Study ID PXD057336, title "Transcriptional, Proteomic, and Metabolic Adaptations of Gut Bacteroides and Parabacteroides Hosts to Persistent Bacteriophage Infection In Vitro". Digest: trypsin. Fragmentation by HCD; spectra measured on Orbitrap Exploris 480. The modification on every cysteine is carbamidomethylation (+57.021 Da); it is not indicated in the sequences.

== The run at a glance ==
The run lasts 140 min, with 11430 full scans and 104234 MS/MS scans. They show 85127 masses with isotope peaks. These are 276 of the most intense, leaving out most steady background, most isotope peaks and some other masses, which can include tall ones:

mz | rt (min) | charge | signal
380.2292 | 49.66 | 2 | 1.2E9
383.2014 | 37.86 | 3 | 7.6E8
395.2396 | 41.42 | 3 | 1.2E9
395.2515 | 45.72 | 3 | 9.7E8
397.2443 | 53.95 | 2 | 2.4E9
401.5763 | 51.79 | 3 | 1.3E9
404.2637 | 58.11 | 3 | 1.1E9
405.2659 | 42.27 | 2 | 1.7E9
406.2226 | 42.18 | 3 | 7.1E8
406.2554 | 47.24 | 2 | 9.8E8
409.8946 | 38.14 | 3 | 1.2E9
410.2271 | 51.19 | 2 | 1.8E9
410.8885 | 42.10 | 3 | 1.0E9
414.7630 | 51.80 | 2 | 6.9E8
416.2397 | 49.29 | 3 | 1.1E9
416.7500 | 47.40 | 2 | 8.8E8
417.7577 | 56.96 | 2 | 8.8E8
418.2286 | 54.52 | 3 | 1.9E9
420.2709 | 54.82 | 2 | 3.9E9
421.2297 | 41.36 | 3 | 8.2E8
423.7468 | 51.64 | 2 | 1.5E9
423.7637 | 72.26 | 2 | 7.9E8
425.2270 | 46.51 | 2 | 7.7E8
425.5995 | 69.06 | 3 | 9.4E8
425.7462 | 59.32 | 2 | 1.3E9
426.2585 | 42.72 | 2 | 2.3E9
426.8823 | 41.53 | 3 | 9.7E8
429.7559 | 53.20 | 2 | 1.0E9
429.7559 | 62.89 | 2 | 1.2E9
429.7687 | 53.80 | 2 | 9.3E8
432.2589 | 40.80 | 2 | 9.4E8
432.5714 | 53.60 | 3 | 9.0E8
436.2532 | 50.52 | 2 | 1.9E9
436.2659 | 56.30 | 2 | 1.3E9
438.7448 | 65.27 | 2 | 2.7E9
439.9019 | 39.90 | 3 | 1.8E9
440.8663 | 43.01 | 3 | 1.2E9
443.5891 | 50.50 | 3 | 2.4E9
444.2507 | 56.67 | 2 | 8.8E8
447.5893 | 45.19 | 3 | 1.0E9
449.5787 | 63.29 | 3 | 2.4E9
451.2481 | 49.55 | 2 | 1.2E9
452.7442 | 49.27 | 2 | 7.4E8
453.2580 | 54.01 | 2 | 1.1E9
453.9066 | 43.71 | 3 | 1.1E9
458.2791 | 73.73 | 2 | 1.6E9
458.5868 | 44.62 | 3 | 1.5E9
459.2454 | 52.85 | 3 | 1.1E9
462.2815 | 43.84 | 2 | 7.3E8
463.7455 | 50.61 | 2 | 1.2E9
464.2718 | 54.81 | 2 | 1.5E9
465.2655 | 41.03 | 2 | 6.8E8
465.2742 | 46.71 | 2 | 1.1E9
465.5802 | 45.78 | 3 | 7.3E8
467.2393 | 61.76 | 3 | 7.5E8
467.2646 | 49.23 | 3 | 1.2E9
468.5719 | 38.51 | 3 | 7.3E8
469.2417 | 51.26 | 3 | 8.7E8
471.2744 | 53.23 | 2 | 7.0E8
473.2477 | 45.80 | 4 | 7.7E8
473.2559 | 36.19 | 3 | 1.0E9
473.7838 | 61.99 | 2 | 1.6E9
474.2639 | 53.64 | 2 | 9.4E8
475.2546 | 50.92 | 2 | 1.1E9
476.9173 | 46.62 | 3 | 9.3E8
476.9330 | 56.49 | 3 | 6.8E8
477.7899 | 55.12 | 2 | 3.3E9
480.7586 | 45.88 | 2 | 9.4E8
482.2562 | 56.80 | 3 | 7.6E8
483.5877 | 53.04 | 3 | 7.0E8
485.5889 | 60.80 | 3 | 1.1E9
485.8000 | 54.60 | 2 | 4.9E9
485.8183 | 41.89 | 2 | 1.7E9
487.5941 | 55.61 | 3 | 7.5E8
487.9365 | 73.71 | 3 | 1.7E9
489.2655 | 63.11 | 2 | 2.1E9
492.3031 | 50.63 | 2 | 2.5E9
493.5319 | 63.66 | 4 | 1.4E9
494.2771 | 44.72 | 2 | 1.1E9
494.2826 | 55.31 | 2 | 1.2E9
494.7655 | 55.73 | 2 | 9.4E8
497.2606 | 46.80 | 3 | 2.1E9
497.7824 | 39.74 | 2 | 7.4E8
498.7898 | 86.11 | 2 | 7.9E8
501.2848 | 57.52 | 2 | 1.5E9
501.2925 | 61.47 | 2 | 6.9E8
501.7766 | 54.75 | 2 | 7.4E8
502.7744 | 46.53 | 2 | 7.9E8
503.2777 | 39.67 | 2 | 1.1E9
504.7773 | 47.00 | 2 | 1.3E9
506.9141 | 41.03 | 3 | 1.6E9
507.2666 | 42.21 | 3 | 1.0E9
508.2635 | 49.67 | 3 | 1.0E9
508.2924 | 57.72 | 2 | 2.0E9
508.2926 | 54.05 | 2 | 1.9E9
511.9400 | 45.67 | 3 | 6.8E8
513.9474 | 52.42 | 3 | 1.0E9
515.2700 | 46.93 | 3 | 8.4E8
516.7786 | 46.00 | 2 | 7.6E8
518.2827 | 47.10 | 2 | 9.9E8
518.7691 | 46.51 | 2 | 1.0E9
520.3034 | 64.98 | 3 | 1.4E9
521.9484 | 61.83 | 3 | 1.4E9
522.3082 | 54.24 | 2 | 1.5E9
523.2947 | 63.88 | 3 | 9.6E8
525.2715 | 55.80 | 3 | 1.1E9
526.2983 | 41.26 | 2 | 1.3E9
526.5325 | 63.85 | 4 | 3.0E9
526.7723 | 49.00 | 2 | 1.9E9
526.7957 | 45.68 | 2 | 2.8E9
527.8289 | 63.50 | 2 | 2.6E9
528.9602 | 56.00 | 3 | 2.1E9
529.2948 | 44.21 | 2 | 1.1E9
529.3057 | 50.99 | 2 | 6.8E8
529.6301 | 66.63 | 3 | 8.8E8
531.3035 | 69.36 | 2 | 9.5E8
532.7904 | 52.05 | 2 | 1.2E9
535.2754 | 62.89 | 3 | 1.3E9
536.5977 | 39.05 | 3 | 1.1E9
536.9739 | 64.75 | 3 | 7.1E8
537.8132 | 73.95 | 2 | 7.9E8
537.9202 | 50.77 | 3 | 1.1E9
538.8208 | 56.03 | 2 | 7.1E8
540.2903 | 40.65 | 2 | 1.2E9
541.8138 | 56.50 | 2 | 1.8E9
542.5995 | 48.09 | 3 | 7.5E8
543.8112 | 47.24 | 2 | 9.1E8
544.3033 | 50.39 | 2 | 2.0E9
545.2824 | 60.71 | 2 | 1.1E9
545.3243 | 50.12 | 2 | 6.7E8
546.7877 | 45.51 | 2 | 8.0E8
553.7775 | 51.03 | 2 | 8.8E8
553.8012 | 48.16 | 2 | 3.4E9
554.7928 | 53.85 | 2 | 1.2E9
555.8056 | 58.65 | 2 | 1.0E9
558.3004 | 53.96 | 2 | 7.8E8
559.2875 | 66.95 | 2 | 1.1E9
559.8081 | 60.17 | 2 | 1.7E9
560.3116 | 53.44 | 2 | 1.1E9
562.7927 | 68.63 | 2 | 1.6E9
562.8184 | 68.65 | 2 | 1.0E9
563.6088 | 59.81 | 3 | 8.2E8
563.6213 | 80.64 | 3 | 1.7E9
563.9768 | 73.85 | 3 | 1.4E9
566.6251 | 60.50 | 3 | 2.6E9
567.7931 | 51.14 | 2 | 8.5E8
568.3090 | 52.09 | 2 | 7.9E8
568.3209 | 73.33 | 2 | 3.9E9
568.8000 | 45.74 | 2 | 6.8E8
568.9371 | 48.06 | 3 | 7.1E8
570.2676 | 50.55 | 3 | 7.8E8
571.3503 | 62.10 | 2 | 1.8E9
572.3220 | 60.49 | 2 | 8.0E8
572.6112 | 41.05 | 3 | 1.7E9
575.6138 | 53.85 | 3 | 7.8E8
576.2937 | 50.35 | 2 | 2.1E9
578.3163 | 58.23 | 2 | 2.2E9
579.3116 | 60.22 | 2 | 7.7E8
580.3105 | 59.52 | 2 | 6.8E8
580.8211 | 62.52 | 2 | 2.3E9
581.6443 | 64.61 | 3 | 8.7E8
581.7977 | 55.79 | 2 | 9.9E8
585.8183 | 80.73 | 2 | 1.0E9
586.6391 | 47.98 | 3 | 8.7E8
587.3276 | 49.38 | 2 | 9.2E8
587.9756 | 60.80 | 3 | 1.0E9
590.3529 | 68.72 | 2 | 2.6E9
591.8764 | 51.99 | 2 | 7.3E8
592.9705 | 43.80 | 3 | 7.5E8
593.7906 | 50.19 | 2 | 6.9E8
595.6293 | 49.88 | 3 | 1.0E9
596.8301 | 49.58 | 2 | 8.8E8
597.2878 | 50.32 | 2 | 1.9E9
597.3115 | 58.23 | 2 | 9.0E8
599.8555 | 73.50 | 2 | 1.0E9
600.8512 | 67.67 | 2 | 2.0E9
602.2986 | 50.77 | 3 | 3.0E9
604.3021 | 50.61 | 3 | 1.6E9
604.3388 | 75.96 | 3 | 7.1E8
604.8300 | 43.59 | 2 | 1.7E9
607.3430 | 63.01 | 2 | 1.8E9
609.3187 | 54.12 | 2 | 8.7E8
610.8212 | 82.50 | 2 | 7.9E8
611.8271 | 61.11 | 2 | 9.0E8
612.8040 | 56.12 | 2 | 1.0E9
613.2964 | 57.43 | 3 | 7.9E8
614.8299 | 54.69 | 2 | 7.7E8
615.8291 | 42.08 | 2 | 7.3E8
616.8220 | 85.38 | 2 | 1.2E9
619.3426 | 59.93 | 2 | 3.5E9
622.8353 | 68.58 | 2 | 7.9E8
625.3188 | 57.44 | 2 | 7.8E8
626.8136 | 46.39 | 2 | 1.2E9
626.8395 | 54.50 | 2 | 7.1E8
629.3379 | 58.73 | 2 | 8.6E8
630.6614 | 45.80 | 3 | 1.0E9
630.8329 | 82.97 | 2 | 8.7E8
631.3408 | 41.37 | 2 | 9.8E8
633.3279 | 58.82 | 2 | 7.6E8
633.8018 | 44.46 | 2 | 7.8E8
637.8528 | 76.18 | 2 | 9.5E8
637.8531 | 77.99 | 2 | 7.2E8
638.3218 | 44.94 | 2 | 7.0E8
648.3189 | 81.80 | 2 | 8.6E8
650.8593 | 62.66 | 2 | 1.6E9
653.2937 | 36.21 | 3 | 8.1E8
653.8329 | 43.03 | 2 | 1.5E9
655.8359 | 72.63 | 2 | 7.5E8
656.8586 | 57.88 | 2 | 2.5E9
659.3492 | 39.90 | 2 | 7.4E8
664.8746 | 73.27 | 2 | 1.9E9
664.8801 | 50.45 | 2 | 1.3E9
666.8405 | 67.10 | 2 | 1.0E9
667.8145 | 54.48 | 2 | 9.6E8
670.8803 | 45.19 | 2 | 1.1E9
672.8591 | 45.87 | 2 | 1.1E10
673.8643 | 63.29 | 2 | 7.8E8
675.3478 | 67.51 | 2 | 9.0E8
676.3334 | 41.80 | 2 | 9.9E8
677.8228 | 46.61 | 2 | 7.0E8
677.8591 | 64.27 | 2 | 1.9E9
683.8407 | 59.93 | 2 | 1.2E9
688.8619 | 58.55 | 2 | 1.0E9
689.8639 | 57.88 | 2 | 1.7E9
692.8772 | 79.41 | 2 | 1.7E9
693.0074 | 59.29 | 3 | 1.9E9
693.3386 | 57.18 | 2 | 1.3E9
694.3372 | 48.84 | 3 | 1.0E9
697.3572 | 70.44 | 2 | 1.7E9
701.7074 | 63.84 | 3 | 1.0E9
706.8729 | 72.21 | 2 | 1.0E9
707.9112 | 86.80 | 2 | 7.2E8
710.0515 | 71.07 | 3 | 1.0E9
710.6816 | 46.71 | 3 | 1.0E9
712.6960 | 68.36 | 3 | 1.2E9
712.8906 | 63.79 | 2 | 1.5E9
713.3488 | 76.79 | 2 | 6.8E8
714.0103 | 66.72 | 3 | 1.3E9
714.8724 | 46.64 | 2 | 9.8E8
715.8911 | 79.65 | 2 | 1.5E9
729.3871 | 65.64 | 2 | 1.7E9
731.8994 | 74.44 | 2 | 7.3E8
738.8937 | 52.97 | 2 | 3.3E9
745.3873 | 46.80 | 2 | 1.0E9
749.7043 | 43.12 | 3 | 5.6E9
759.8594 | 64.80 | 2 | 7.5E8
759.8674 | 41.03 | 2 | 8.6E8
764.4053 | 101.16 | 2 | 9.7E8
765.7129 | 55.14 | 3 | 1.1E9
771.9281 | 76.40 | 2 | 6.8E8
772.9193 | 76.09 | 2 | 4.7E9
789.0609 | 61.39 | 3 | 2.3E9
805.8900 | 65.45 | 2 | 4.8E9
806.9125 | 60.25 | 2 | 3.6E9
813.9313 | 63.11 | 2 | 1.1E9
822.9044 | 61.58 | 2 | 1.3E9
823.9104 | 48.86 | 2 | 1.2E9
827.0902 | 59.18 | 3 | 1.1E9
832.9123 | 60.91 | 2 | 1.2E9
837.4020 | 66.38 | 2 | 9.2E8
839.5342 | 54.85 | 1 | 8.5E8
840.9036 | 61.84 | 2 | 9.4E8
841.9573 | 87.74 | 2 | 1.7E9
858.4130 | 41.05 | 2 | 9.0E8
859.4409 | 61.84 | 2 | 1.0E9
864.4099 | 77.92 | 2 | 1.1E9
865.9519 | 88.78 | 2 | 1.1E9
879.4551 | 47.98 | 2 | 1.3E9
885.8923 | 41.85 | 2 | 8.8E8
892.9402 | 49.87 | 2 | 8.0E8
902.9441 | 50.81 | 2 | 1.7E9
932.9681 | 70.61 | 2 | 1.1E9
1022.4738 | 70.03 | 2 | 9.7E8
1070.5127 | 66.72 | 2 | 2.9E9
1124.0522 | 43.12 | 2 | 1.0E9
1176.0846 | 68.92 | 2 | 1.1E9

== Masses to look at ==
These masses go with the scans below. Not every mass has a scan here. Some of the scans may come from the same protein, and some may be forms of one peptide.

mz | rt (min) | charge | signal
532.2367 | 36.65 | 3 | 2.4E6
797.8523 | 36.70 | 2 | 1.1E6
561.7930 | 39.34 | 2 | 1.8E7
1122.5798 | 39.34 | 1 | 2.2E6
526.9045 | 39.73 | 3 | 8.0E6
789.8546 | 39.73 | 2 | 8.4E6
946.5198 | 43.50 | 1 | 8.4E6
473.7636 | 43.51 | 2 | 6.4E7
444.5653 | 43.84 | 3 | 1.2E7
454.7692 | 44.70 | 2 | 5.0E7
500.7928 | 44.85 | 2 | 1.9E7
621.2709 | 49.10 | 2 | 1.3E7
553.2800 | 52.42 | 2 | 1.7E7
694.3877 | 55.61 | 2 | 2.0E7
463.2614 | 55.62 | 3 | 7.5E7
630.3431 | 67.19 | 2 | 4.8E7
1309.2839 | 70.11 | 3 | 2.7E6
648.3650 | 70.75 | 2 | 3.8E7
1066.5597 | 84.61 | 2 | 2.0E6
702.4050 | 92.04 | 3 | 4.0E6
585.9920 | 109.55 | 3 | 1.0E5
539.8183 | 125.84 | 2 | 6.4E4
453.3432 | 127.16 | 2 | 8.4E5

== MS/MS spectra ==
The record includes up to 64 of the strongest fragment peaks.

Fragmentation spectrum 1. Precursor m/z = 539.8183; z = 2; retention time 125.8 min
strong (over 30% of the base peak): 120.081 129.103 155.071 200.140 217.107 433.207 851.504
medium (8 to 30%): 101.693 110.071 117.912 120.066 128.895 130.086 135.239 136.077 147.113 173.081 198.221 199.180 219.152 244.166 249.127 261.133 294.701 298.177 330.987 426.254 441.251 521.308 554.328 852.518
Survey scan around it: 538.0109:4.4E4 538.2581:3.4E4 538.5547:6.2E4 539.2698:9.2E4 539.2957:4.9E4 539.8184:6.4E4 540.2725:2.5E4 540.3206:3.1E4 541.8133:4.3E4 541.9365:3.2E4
Proposed sequence: none found

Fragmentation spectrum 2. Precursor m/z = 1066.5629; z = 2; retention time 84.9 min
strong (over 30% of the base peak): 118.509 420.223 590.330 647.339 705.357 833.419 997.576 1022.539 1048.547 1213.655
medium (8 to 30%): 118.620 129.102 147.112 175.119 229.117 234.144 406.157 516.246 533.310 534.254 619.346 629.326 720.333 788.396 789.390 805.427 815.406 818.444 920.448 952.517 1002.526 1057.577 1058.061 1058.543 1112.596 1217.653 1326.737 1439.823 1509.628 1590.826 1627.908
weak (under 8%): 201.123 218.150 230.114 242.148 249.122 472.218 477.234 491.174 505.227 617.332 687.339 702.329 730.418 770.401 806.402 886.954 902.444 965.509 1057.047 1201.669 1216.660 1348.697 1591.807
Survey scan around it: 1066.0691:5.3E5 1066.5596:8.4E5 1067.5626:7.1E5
Proposed sequence: FEEVSTLITDPAVIADQKR
Confidence in the match: firm, 99%
Protein: Peptide chain release factor 1 (prfA, A0A412XTP8, Bacteroides intestinalis)
Explained peaks: y1 (175.119), a2 (249.122), b3 (406.157), a4 (477.234), b4 (505.227), y5 (617.332), y6 (730.418), b7-18 (788.396), b7 (806.402), y9 (997.576), b9-18 (1002.526), parent-18^2 (1057.577), parent-17^2 (1058.061), y10 (1112.596), y11 (1213.655), y12 (1326.737), y13 (1439.823), y15 (1627.908)

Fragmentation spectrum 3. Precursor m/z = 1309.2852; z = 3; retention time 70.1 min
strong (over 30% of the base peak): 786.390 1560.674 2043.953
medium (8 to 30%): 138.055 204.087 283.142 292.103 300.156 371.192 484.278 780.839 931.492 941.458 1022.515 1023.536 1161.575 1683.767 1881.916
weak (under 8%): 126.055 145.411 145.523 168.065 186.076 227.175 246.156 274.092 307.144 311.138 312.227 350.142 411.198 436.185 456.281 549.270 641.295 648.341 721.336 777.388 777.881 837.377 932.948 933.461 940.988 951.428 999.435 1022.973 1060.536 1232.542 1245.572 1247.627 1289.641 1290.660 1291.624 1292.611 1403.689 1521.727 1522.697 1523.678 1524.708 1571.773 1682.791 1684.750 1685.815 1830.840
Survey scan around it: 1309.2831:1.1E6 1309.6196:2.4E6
Proposed sequence: no confident match

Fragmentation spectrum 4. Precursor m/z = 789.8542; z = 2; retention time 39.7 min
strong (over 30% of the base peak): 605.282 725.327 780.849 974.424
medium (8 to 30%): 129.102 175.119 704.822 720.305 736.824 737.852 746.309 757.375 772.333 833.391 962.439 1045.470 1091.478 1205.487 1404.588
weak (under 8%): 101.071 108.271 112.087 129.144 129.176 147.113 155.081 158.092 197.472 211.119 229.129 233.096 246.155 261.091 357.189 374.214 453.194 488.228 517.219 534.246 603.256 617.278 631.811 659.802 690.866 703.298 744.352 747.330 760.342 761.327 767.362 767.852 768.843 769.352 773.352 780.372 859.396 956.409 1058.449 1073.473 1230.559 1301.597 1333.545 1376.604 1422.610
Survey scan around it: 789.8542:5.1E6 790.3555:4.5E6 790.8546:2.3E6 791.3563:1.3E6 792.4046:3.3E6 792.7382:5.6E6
Proposed sequence: EMAREELDACQAR
Confidence in the match: firm, 99%
Protein: Peptide chain release factor 1 (prfA, A0A412XTP8, Bacteroides intestinalis)
Explained peaks: imm. Q (101.071), imm. R-17 (112.087), y1-17 (158.092), y1 (175.119), y2-17 (229.129), a2 (233.096), y2 (246.155), b2 (261.091), y3-17 (357.189), y3 (374.214), b4 (488.228), y4-17 (517.219), y4 (534.246), b10^2 (603.256), y5 (605.282), b5 (617.278), y11^2 (659.802), y6 (720.305), y12^2 (725.327), b6 (746.309), parent-18^2 (780.849), y7 (833.391), b7 (859.396), b8-18 (956.409), y8 (962.439), b8 (974.424), b9 (1045.470), y9-18 (1073.473), y9 (1091.478), b10 (1205.487), y10-17 (1230.559), y11-17 (1301.597), b11 (1333.545), b12 (1404.588)

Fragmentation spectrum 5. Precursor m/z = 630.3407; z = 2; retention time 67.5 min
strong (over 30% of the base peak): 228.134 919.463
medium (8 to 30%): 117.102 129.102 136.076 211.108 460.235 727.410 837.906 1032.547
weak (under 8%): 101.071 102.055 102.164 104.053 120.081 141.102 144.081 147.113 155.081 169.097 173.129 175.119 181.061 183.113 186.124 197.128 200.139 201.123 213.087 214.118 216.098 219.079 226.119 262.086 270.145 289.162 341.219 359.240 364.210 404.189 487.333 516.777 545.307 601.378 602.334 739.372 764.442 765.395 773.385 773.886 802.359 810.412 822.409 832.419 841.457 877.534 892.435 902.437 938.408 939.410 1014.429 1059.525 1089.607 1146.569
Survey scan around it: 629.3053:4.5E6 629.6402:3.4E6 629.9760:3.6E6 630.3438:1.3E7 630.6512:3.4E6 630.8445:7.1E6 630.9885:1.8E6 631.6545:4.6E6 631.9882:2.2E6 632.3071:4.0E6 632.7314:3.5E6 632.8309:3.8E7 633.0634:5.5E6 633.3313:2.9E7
Proposed sequence: VQIPGYQDALR
Confidence in the match: firm, 99%
Protein: V-type ATP synthase subunit D (DW712_18230, A0A139LAP1, Bacteroides intestinalis)
Explained peaks: imm. Q (101.071), imm. Y (136.076), int(PG) (155.081), y1 (175.119), a2 (200.139), b2-17 (211.108), b2 (228.134), b3 (341.219), y3 (359.240), y8^2 (460.235), y9^2 (516.777), y6 (765.395), y7 (822.409), y8-17 (902.437), y8 (919.463), y9 (1032.547)
Probable co-eluting peptide: LSSMNPLLDGGR [z=2] - b2 (201.123), y3 (289.162), y4 (404.189), y7 (727.410), y8 (841.457), y10 (1059.525)

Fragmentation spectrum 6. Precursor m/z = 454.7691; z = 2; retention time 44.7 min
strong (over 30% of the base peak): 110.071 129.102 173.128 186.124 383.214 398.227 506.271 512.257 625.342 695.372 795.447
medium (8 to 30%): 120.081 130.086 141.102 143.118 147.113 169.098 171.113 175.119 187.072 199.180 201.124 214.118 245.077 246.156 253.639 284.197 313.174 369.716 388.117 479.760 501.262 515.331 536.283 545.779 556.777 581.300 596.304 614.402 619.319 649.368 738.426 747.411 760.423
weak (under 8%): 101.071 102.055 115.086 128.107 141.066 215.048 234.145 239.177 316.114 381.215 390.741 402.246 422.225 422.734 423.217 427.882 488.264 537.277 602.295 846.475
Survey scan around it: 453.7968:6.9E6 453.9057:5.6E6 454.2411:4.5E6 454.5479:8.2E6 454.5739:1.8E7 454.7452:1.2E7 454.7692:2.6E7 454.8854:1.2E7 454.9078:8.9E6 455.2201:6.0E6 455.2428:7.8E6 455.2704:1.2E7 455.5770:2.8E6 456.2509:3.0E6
Proposed sequence: LGLLEHAR
Confidence in the match: firm, 99%
Protein: V-type ATP synthase subunit D (DW712_18230, A0A139LAP1, Bacteroides intestinalis)
Explained peaks: imm. E (102.055), imm. H (110.071), a2 (143.118), b2 (171.113), y1 (175.119), y2 (246.156), b3 (284.197), y5^2 (313.174), y6^2 (369.716), y3 (383.214), y7^2 (398.227), y4 (512.257), y5 (625.342), y6 (738.426), y7 (795.447)

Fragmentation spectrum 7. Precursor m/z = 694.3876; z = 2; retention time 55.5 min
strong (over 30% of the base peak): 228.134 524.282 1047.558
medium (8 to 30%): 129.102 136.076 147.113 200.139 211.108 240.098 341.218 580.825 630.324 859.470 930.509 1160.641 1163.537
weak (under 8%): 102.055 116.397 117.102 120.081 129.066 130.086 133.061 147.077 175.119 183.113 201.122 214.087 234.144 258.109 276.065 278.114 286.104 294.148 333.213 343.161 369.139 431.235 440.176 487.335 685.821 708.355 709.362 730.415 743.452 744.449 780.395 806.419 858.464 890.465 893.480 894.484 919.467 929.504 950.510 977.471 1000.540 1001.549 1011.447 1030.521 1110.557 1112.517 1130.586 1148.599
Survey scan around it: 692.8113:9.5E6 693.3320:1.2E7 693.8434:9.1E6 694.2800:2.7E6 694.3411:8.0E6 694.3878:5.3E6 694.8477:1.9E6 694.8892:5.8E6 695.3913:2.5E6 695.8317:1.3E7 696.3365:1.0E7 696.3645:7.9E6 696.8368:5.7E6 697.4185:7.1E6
Compared with scan 5, the neutral mass is about 128.09 Da heavier. The peaks in common include that scan's b2 and b3. Shifted by that mass, divided by the ion's charge: scan 5's y3 to 487.335 (y4 here), y6 to 893.480 (y7 here), y7 to 950.510 (y8 here), y8 to 1047.558 (y9 here), y8^2 to 524.282 (y9^2 here).
Proposed sequence: VQIPGYQDALRK
Confidence in the match: firm, 99%
Protein: V-type ATP synthase subunit D (DW712_18230, A0A139LAP1, Bacteroides intestinalis)
Explained peaks: y1-18 (129.102), y1-17 (130.086), imm. Y (136.076), y1 (147.113), a2 (200.139), b2-17 (211.108), b2 (228.134), b3 (341.218), y4 (487.335), y9^2 (524.282), y10^2 (580.825), y6 (730.415), y7 (893.480), y7 iso1 (894.484), y8 (950.510), y9 (1047.558), y10 (1160.641)

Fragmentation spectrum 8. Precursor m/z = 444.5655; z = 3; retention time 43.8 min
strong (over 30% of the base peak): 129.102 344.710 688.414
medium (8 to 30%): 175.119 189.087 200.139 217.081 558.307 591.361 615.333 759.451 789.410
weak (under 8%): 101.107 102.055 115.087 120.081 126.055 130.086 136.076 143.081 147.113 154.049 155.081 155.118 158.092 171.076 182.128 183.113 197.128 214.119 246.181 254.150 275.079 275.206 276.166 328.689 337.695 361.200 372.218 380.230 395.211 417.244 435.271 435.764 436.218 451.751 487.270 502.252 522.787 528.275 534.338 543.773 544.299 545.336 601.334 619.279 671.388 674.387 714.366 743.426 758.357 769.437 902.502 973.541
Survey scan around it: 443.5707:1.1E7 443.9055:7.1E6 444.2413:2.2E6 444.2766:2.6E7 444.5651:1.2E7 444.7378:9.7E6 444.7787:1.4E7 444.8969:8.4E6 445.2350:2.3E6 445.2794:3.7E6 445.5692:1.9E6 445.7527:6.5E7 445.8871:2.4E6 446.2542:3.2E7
Proposed sequence: SEAAALDEKLER
Confidence in the match: firm, 99%
Protein: V-type ATP synthase subunit D (DW712_18230, A0A139LAP1, Bacteroides intestinalis)
Explained peaks: imm. K (101.107), imm. E (102.055), y1-17 (158.092), y1 (175.119), a2 (189.087), b2 (217.081), y5-18^2 (328.689), y5^2 (337.695), y6^2 (395.211), y3 (417.244), y7^2 (451.751), y8^2 (487.270), y9^2 (522.787), y4 (545.336), y10^2 (558.307), y5 (674.387), y6 (789.410), y7 (902.502), y8 (973.541)
Probable co-eluting peptide: KAPGVIFR [z=2] - b2 (200.139), y3 (435.271), y4 (534.338), y5 (591.361), y6 (688.414), y7 (759.451)

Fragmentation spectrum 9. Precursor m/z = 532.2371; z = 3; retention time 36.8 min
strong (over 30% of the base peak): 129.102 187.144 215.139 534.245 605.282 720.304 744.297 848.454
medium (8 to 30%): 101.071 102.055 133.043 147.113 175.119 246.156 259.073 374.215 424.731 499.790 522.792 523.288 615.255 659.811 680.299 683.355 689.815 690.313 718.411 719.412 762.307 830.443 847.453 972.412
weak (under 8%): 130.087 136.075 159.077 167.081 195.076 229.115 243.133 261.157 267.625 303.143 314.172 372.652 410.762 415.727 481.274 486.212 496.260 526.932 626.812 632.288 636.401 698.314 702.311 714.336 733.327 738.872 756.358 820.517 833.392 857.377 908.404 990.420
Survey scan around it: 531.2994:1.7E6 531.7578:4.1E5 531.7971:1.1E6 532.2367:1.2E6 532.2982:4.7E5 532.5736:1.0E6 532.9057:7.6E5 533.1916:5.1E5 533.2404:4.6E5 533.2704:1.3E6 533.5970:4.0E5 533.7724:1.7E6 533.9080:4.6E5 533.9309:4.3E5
Compared with scan 4, the neutral mass is about 16.00 Da heavier. Recurring here: scan 4's y1, y2, y3, y4, y5, y6, y7 and y11^2. Moved by the same mass, divided by the ion's charge: scan 4's b6 to 762.307, b8 to 990.420, y12^2 to 733.327.
Proposed sequence: EM(ox)AREELDACQAR
Confidence in the match: firm, 99%
Protein: Peptide chain release factor 1 (prfA, A0A412XTP8, Bacteroides intestinalis)
Explained peaks: imm. Q (101.071), a1 (102.055), imm. C(cam) (133.043), y1 (175.119), y2 (246.156), b2-18 (259.073), y4^2 (267.625), y5^2 (303.143), b6-18^2 (372.652), y3 (374.215), b4-18 (486.212), y4 (534.245), y5 (605.282), b5-18 (615.255), y11^2 (659.811), b6-64 (698.314), y6 (720.304), y12^2 (733.327), b6-18 (744.297), b6 (762.307), y7 (833.392), b7-18 (857.377), b8-18 (972.412), b8 (990.420)

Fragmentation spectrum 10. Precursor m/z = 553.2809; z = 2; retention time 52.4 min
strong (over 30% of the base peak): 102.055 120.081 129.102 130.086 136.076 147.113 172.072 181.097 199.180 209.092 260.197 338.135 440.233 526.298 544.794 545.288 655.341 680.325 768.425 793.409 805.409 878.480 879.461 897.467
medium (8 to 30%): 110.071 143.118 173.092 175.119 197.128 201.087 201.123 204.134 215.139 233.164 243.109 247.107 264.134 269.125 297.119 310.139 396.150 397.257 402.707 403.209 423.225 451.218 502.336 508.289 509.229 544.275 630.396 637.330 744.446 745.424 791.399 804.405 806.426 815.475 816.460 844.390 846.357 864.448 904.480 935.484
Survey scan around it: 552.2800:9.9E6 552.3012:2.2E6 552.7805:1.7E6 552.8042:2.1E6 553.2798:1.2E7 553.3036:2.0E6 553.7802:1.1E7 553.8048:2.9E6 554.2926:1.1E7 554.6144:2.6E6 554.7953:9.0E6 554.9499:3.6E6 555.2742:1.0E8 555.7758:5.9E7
Proposed sequence: (pyro)-QPELEEHIK
Confidence in the match: firm, 99%
Protein: Peptide chain release factor 1 (prfA, A0A412XTP8, Bacteroides intestinalis)
Explained peaks: imm. E (102.055), imm. H (110.071), y1-18 (129.102), y1-17 (130.086), y1 (147.113), a2 (181.097), b2 (209.092), y2 (260.197), a3 (310.139), b3 (338.135), int(EEH) (396.150), y3 (397.257), a4 (423.225), y7-18^2 (440.233), b4 (451.218), y4-18 (508.289), y4 (526.298), parent-18^2 (544.275), y5-18 (637.330), y5 (655.341), y6 (768.425), b7 (846.357), y7-18 (879.461), y7 (897.467)
Probable co-eluting peptide: GNAAIAEEFGK [z=2] - b2 (172.072), y2 (204.134), b3 (243.109), y6 (680.325), y7 (793.409), y8 (864.448), y9 (935.484)

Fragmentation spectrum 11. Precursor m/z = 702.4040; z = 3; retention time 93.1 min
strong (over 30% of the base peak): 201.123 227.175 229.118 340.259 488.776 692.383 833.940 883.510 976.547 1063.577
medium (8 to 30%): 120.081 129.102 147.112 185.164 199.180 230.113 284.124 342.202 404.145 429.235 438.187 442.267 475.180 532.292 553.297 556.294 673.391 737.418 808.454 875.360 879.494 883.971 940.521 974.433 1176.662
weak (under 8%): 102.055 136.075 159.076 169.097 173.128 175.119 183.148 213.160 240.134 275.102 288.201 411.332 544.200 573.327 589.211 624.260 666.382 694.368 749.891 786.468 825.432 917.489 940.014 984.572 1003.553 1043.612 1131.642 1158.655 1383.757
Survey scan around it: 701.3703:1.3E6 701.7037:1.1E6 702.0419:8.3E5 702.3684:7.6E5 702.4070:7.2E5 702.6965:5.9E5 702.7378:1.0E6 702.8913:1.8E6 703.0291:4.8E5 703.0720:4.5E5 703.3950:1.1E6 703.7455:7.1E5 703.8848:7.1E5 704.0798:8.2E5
Proposed sequence: LLLVPADPQDSKNAILEIR
Confidence in the match: firm, 99%
Protein: Peptide chain release factor 1 (prfA, A0A412XTP8, Bacteroides intestinalis)
Explained peaks: imm. E (102.055), y1 (175.119), a2 (199.180), b2 (227.175), int(PAD) (284.124), y2 (288.201), b3 (340.259), int(PADPQD) (624.260), y12^2 (692.383), y13^2 (749.891), y15-17^2 (825.432), y15^2 (833.940), y17^2 (940.014), y17^2 iso1 (940.521), y9 (1043.612), y10 (1158.655), y12 (1383.757)
Probable co-eluting peptide: DLISPAAALSVGYK [z=2] - y1 (147.112), b2 (229.118), b3 (342.202), b4 (429.235), y5 (553.297), y6 (666.382), y7 (737.418), y8 (808.454), y9 (879.494), y10 (976.547), y11 (1063.577), y12 (1176.662)

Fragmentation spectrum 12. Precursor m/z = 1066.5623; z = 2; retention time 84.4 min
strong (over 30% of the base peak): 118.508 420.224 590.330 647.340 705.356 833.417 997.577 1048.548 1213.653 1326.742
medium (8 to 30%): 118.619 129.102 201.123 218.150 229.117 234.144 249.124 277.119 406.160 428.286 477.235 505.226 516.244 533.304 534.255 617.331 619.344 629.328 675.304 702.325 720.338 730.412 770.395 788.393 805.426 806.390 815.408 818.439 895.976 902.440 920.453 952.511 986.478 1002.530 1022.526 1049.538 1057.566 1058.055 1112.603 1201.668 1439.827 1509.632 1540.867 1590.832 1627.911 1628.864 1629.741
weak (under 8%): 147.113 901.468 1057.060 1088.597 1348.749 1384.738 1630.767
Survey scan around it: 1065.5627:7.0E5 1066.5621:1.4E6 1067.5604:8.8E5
The same precursor as scan 2. The peaks in common include that scan's y5, y6, y9, y10, y11, y12, y13 and y15.
Proposed sequence: FEEVSTLITDPAVIADQKR
Confidence in the match: firm, 99%
Protein: Peptide chain release factor 1 (prfA, A0A412XTP8, Bacteroides intestinalis)
Explained peaks: a2 (249.124), b2 (277.119), b3 (406.160), a4 (477.235), b4 (505.226), y5 (617.331), b6-18 (675.304), y6 (730.412), b7-18 (788.393), b7 (806.390), b8-18 (901.468), y9 (997.577), b9-18 (1002.530), parent-18^2 (1057.566), parent-17^2 (1058.055), y10 (1112.603), y11 (1213.653), y12 (1326.742), y13 (1439.827), y14 (1540.867), y15 (1627.911)

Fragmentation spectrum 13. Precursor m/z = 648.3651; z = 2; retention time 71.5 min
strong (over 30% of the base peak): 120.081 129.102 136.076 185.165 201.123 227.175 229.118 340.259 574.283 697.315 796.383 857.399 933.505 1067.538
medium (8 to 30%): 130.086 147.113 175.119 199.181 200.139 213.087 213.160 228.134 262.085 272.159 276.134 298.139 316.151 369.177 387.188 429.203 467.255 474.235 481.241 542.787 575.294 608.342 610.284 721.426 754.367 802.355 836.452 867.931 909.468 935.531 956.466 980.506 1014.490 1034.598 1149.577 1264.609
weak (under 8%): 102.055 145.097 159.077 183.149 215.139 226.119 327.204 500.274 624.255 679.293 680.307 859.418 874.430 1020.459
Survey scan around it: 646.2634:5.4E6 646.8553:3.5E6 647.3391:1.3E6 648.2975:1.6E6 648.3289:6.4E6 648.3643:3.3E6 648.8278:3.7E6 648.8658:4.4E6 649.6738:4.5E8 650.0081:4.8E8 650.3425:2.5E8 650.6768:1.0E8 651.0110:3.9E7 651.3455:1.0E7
Against scan 11, the neutral mass is about 809.47 Da lighter. The peaks in common include that scan's b2 and b3. Moved by the same mass, divided by the ion's charge: that scan's y12 to 574.283 (y5 here), y15^2 to 429.203 (y8^2 here).
Proposed sequence: LLLVPADPQDSK
Confidence in the match: good, 90%
Protein: Peptide chain release factor 1 (prfA, A0A412XTP8, Bacteroides intestinalis)
Explained peaks: y1-18 (129.102), y1-17 (130.086), y1 (147.113), a2 (199.181), b2 (227.175), b3 (340.259), y8^2 (429.203), y5 (574.283), y8 (857.399), y9 (956.466)
Probable co-eluting peptide: DISALVSEGNYK [z=2] - b2 (229.118), b3 (316.151), b4 (387.188), y4 (481.241), b5 (500.274), y5 (610.284), y6 (697.315), y7 (796.383), y8 (909.468), y9 (980.506), y10 (1067.538)

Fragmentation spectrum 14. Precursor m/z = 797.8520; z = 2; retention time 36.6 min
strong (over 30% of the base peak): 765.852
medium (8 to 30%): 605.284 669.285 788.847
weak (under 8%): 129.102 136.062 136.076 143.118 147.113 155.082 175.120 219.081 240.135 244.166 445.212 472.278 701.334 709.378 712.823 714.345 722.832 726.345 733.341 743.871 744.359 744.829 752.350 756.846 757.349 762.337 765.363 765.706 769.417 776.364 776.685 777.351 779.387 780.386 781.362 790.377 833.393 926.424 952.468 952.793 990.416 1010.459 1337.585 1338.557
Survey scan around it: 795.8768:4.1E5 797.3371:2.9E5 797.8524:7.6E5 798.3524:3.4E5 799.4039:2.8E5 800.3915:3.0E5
Same neutral mass as scan 9, in a different charge state and at about the same time. Shared peaks include scan 9's b8, y1, y5, y7 and y12^2.
Proposed sequence: EM(ox)AREELDACQAR
Confidence in the match: good, 90%
Protein: Peptide chain release factor 1 (prfA, A0A412XTP8, Bacteroides intestinalis)
Explained peaks: y1 (175.120), y5 (605.284), y12-64^2 (701.334), y12^2 (733.341), parent-64^2 (765.852), parent-18^2 (788.847), y7 (833.393), b8-64 (926.424), b8 (990.416)

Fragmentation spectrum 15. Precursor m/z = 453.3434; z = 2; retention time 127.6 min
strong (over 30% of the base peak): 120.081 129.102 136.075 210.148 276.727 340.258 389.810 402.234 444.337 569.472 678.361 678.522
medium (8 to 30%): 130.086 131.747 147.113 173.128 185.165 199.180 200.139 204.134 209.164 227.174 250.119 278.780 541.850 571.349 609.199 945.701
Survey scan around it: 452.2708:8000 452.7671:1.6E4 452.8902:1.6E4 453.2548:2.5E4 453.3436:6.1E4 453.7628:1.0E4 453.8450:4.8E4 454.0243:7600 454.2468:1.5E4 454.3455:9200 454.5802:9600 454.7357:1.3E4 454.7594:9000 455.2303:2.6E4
Proposed sequence: no peptide assigned

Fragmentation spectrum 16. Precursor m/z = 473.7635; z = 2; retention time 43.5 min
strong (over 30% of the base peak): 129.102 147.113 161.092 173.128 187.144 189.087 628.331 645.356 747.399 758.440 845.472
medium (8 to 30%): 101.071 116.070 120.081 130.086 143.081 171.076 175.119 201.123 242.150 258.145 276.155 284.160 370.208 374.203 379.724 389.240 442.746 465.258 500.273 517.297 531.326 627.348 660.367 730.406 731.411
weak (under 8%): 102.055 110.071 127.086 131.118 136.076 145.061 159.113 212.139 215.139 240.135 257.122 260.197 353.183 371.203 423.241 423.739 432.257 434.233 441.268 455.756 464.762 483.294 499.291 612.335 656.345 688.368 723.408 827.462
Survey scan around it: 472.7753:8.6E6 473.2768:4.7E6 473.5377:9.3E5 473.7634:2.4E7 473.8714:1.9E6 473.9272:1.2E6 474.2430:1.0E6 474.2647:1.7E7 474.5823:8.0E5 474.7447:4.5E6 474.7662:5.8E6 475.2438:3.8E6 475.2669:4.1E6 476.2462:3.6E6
Proposed sequence: TSLQQLEK
Confidence in the match: firm, 99%
Protein: V-type ATP synthase subunit D (DW712_18230, A0A139LAP1, Bacteroides intestinalis)
Explained peaks: imm. Q (101.071), imm. E (102.055), y1-18 (129.102), y1-17 (130.086), y1 (147.113), a2 (161.092), b2-18 (171.076), int(SL-28) (173.128), b2 (189.087), int(SL) (201.123), int(LQ) (242.150), int(QQ) (257.122), y2-18 (258.145), y2 (276.155), b3-18 (284.160), int(LQQ) (370.208), y6^2 (379.724), y3 (389.240), y7^2 (423.241), parent-18^2 (464.762), int(LQQL) (483.294), y4-18 (499.291), y4-17 (500.273), y4 (517.297), y5-18 (627.348), y5-17 (628.331), y5 (645.356), y6 (758.440), y7-18 (827.462), y7 (845.472)

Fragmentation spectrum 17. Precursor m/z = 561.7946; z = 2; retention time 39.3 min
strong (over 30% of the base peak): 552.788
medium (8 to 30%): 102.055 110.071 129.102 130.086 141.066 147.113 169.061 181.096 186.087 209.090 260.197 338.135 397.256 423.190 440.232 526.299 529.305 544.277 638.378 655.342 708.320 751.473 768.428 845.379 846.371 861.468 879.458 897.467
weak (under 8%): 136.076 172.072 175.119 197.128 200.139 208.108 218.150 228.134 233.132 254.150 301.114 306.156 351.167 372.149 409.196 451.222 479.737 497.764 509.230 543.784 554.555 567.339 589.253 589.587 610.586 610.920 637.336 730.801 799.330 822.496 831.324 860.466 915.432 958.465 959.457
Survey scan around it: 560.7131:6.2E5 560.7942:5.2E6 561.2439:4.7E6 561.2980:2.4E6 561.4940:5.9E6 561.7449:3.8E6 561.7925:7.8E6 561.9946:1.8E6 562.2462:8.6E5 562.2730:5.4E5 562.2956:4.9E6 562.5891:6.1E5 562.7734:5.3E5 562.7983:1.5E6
Compared with scan 10, the neutral mass is about 17.03 Da heavier. The peaks in common include that scan's y1, y2, y3, y4, y5, y6 and y7.
Proposed sequence: QPELEEHIK
Confidence in the match: firm, 99%
Protein: Peptide chain release factor 1 (prfA, A0A412XTP8, Bacteroides intestinalis)
Explained peaks: imm. E (102.055), imm. H (110.071), y1-18 (129.102), y1-17 (130.086), y1 (147.113), b2-18 (208.108), b2-17 (209.090), y2 (260.197), b3-17 (338.135), y3 (397.256), b7-18^2 (423.190), y7-18^2 (440.232), b4-17 (451.222), b8-18^2 (479.737), y8^2 (497.764), y4 (526.299), parent-18^2 (552.788), y5-18 (637.336), y5 (655.342), b6-18 (708.320), y6 (768.428), b7-18 (845.379), b7-17 (846.371), y7-18 (879.458), y7 (897.467), b8-18 (958.465)
Probable co-eluting peptide: GNEAIAHAAIR [z=2] - b2 (172.072), y1 (175.119), b3 (301.114), b4 (372.149), y5 (567.339), y6 (638.378), y8 (822.496)

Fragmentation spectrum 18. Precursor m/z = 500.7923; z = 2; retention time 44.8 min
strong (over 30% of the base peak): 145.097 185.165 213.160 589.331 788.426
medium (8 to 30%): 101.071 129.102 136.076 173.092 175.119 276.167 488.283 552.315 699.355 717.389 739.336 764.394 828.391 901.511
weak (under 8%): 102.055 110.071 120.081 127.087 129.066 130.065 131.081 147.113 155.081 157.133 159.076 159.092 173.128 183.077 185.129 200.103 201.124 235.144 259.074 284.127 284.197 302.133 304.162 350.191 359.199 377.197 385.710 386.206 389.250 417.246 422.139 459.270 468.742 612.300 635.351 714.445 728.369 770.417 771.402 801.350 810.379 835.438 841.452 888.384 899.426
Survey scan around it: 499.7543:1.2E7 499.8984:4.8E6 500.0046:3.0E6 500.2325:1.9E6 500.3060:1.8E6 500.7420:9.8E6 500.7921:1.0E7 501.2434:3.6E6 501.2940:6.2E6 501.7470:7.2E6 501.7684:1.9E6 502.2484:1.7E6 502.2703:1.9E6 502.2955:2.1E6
Proposed sequence: VLAQTAIER
Confidence in the match: firm, 99%
Protein: V-type ATP synthase subunit D (DW712_18230, A0A139LAP1, Bacteroides intestinalis)
Explained peaks: imm. Q (101.071), imm. E (102.055), int(LA-28) (157.133), y1 (175.119), int(LA) (185.129), a2 (185.165), int(AQ) (200.103), b2 (213.160), b3 (284.197), y2 (304.162), y6-18^2 (350.191), y6^2 (359.199), y7-18^2 (385.710), y7-17^2 (386.206), y3 (417.246), y4 (488.283), y5 (589.331), y6 (717.389), y7-18 (770.417), y7-17 (771.402), y7 (788.426), y8 (901.511)
Probable co-eluting peptide: TAEM(ox)YLTR [z=2] - b2 (173.092), y2 (276.167), b3 (302.133), y3 (389.250), y4 (552.315), y5 (699.355), y6 (828.391), y7 (899.426)

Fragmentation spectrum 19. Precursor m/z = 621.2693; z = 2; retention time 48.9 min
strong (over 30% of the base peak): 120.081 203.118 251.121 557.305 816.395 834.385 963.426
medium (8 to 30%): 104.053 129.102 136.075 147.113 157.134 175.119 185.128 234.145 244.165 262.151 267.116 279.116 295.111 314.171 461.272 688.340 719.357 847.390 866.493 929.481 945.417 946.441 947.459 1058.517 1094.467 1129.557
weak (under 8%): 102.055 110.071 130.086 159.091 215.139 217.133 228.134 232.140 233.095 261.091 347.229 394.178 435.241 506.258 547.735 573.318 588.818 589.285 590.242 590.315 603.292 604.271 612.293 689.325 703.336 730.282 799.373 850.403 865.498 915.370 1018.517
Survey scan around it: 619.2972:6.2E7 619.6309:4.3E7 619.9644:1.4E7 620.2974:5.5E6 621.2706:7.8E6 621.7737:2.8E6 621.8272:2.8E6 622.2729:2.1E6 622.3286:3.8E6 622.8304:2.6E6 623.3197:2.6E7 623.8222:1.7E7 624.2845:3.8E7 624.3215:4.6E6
Proposed sequence: FMEDEENLSK
Confidence in the match: firm, 99%
Protein: V-type ATP synthase subunit D (DW712_18230, A0A139LAP1, Bacteroides intestinalis)
Explained peaks: imm. E (102.055), imm. M (104.053), imm. F (120.081), y1-18 (129.102), y1-17 (130.086), y1 (147.113), int(NL) (228.134), int(ME-28) (233.095), y2 (234.145), a2 (251.121), int(ME) (261.091), b2 (279.116), y3 (347.229), y4 (461.272), y9^2 (547.735), y5 (590.315), y6 (719.357), y7 (834.385), y8-18 (945.417), y8 (963.426), y9 (1094.467)
Probable co-eluting peptide: IAEIQDNNIGR [z=2] - y1 (175.119), b2 (185.128), y2 (232.140), b3 (314.171), y6 (688.340), y7 (816.395), y8 (929.481), y9 (1058.517), y10 (1129.557)

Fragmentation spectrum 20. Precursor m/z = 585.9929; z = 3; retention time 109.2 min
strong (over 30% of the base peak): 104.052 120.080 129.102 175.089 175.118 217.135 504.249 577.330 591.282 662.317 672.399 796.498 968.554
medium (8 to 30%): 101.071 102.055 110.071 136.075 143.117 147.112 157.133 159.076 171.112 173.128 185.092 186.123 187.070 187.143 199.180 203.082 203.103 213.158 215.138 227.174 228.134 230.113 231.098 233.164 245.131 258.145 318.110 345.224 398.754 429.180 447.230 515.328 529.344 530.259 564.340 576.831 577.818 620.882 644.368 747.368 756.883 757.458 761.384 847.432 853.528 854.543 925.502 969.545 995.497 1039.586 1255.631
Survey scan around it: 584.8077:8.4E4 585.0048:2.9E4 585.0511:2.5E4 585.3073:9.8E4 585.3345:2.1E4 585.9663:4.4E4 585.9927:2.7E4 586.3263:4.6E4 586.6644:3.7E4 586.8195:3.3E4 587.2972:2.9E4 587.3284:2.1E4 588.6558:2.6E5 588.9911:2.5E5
Proposed sequence: ADNNTILEKLEGLVAR
Confidence in the match: good, 90%
Protein: Peptide chain release factor 1 (prfA, A0A412XTP8, Bacteroides intestinalis)
Explained peaks: imm. E (102.055), a2 (159.076), y1 (175.118), b2 (187.070), y3 (345.224), y5 (515.328), y10^2 (564.340), y11^2 (620.882), y6 (644.368), y7 (757.458)
Probable co-eluting peptide: MLAGKPYFSVASGGGTGR [z=3] - b2 (245.131), y5 (447.230), y6 (504.249), y7 (591.282), y8 (662.317), y9 (761.384), b9 (995.497)

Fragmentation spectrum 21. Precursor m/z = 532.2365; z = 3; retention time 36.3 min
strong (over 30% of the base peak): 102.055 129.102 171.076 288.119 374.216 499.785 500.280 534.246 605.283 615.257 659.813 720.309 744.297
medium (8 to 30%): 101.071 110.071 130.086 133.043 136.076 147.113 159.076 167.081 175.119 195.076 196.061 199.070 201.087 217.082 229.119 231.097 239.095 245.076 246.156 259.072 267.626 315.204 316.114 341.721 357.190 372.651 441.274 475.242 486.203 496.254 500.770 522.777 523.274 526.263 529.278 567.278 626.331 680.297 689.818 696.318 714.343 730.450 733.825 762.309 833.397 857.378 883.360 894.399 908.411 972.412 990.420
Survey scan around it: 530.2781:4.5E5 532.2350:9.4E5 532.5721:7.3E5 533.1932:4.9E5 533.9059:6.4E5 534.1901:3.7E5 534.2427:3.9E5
Same neutral mass as scan 14, at another charge and at about the same time. Shared peaks include that scan's b8, y1, y5 and y7.
Proposed sequence: EM(ox)AREELDACQAR
Confidence in the match: firm, 99%
Protein: Peptide chain release factor 1 (prfA, A0A412XTP8, Bacteroides intestinalis)
Explained peaks: imm. Q (101.071), a1 (102.055), imm. C(cam) (133.043), y1 (175.119), int(LD) (229.119), y2 (246.156), b2-18 (259.072), y4^2 (267.626), y3-17 (357.190), b6-18^2 (372.651), y3 (374.216), y4 (534.246), y5 (605.283), b5-18 (615.257), y11^2 (659.813), y6 (720.309), b6-18 (744.297), b6 (762.309), y7 (833.397), b7-18 (857.378), b8-18 (972.412), b8 (990.420)

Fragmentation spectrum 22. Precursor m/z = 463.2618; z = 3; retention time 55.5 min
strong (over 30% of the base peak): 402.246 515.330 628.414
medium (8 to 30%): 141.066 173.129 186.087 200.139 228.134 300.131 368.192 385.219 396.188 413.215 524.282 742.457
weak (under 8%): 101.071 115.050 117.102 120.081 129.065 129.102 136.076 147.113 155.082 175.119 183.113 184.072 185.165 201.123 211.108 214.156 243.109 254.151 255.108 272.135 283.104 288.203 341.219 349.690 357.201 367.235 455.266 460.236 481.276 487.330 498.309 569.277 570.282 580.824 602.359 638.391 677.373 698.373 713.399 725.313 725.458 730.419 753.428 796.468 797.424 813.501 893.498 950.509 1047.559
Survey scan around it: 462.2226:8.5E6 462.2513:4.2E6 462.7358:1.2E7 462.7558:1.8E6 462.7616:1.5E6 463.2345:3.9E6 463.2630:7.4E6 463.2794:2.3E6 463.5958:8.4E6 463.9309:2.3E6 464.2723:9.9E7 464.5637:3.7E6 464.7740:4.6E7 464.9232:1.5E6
Same neutral mass as scan 7, in a different charge state and at about the same time. Recurring here: scan 7's b3, y1, y4, y6, y8, y9, y9^2 and y10^2.
Proposed sequence: VQIPGYQDALRK
Confidence in the match: firm, 99%
Protein: V-type ATP synthase subunit D (DW712_18230, A0A139LAP1, Bacteroides intestinalis)
Explained peaks: imm. Q (101.071), y1-18 (129.102), imm. Y (136.076), y1 (147.113), a2 (200.139), b2-17 (211.108), b2 (228.134), b3 (341.219), y6-17^2 (357.201), y4 (487.330), y9^2 (524.282), y10^2 (580.824), y5 (602.359), y6-17 (713.399), y6 (730.419), y8 (950.509), y9 (1047.559)

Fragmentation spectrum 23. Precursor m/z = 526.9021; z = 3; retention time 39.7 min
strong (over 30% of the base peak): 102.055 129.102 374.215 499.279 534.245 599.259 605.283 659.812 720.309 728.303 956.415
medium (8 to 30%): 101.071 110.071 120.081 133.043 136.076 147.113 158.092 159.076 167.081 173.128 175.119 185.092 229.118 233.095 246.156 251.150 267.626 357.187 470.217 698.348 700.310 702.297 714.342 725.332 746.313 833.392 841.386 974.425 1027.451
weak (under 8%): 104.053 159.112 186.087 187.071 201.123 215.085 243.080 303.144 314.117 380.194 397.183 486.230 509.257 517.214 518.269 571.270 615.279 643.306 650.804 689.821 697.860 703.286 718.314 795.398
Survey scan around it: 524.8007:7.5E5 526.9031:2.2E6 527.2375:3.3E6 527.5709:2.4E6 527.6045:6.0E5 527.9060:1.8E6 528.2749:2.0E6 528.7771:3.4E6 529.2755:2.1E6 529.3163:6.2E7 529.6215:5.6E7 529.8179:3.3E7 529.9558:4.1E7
The same neutral mass as scan 4, in a different charge state and at about the same time. Recurring here: that scan's y2, y3, y4, y5, y6, y7, y11^2 and y12^2.
Proposed sequence: EMAREELDACQAR
Confidence in the match: good, 90%
Protein: Peptide chain release factor 1 (prfA, A0A412XTP8, Bacteroides intestinalis)
Explained peaks: imm. Q (101.071), a1 (102.055), imm. M (104.053), imm. C(cam) (133.043), y1-17 (158.092), int(DA-28) (159.076), y1 (175.119), int(DA) (187.071), int(LD-28) (201.123), int(LD) (229.118), a2 (233.095), b2-18 (243.080), y2 (246.156), y4^2 (267.626), y5^2 (303.144), b3-18 (314.117), y3-17 (357.187), y3 (374.215), b4-18 (470.217), int(AREE) (486.230), y4-17 (517.214), y4 (534.245), b5-18 (599.259), y5 (605.283), y11-18^2 (650.804), y11^2 (659.812), y6-18 (702.297), y6-17 (703.286), a6 (718.314), y6 (720.309), y12^2 (725.332), b6-18 (728.303), b6 (746.313), y7 (833.392), b7-18 (841.386), b8-18 (956.415), b8 (974.425), b9-18 (1027.451)

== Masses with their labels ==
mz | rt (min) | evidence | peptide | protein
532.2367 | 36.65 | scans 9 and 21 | EM(ox)AREELDACQAR | prfA
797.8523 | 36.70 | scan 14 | EM(ox)AREELDACQAR | prfA
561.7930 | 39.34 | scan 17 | QPELEEHIK | prfA
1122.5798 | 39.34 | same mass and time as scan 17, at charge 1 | QPELEEHIK | prfA
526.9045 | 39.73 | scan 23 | EMAREELDACQAR | prfA
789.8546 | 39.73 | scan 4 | EMAREELDACQAR | prfA
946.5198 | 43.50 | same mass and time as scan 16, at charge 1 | TSLQQLEK | V-type ATP synthase subunit D (A0A139LAP1)
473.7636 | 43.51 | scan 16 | TSLQQLEK | V-type ATP synthase subunit D (A0A139LAP1)
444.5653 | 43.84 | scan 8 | SEAAALDEKLER | V-type ATP synthase subunit D (A0A139LAP1)
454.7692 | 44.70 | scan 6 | LGLLEHAR | V-type ATP synthase subunit D (A0A139LAP1)
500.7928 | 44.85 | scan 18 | VLAQTAIER | V-type ATP synthase subunit D (A0A139LAP1)
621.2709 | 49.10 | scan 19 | FMEDEENLSK | V-type ATP synthase subunit D (A0A139LAP1)
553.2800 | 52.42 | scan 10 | (pyro)-QPELEEHIK | prfA
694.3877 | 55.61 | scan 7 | VQIPGYQDALRK | V-type ATP synthase subunit D (A0A139LAP1)
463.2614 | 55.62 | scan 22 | VQIPGYQDALRK | V-type ATP synthase subunit D (A0A139LAP1)
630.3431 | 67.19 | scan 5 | VQIPGYQDALR | V-type ATP synthase subunit D (A0A139LAP1)
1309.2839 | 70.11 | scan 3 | unlabelled | -
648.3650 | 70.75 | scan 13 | LLLVPADPQDSK | prfA
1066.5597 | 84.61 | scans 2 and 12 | FEEVSTLITDPAVIADQKR | prfA
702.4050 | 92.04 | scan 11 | LLLVPADPQDSKNAILEIR | prfA
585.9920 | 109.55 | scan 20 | ADNNTILEKLEGLVAR | prfA
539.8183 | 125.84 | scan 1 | unlabelled | -
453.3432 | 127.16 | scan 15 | unlabelled | -

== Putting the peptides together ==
- Scans 2, 4, 9, 10, 11, 12, 13, 14, 17, 20, 21 and 23: 6 peptides of Peptide chain release factor 1 (prfA, A0A412XTP8, Bacteroides intestinalis). These scans cover residues 2-36 and 81-121 of its 370 residues.
- Scans 5, 6, 7, 8, 16, 18, 19 and 22: 7 peptides of V-type ATP synthase subunit D (DW712_18230, A0A139LAP1, Bacteroides intestinalis). These scans cover residues 10-17, 45-56, 124-132, 139-146, 159-170 and 174-183 of its 201 residues.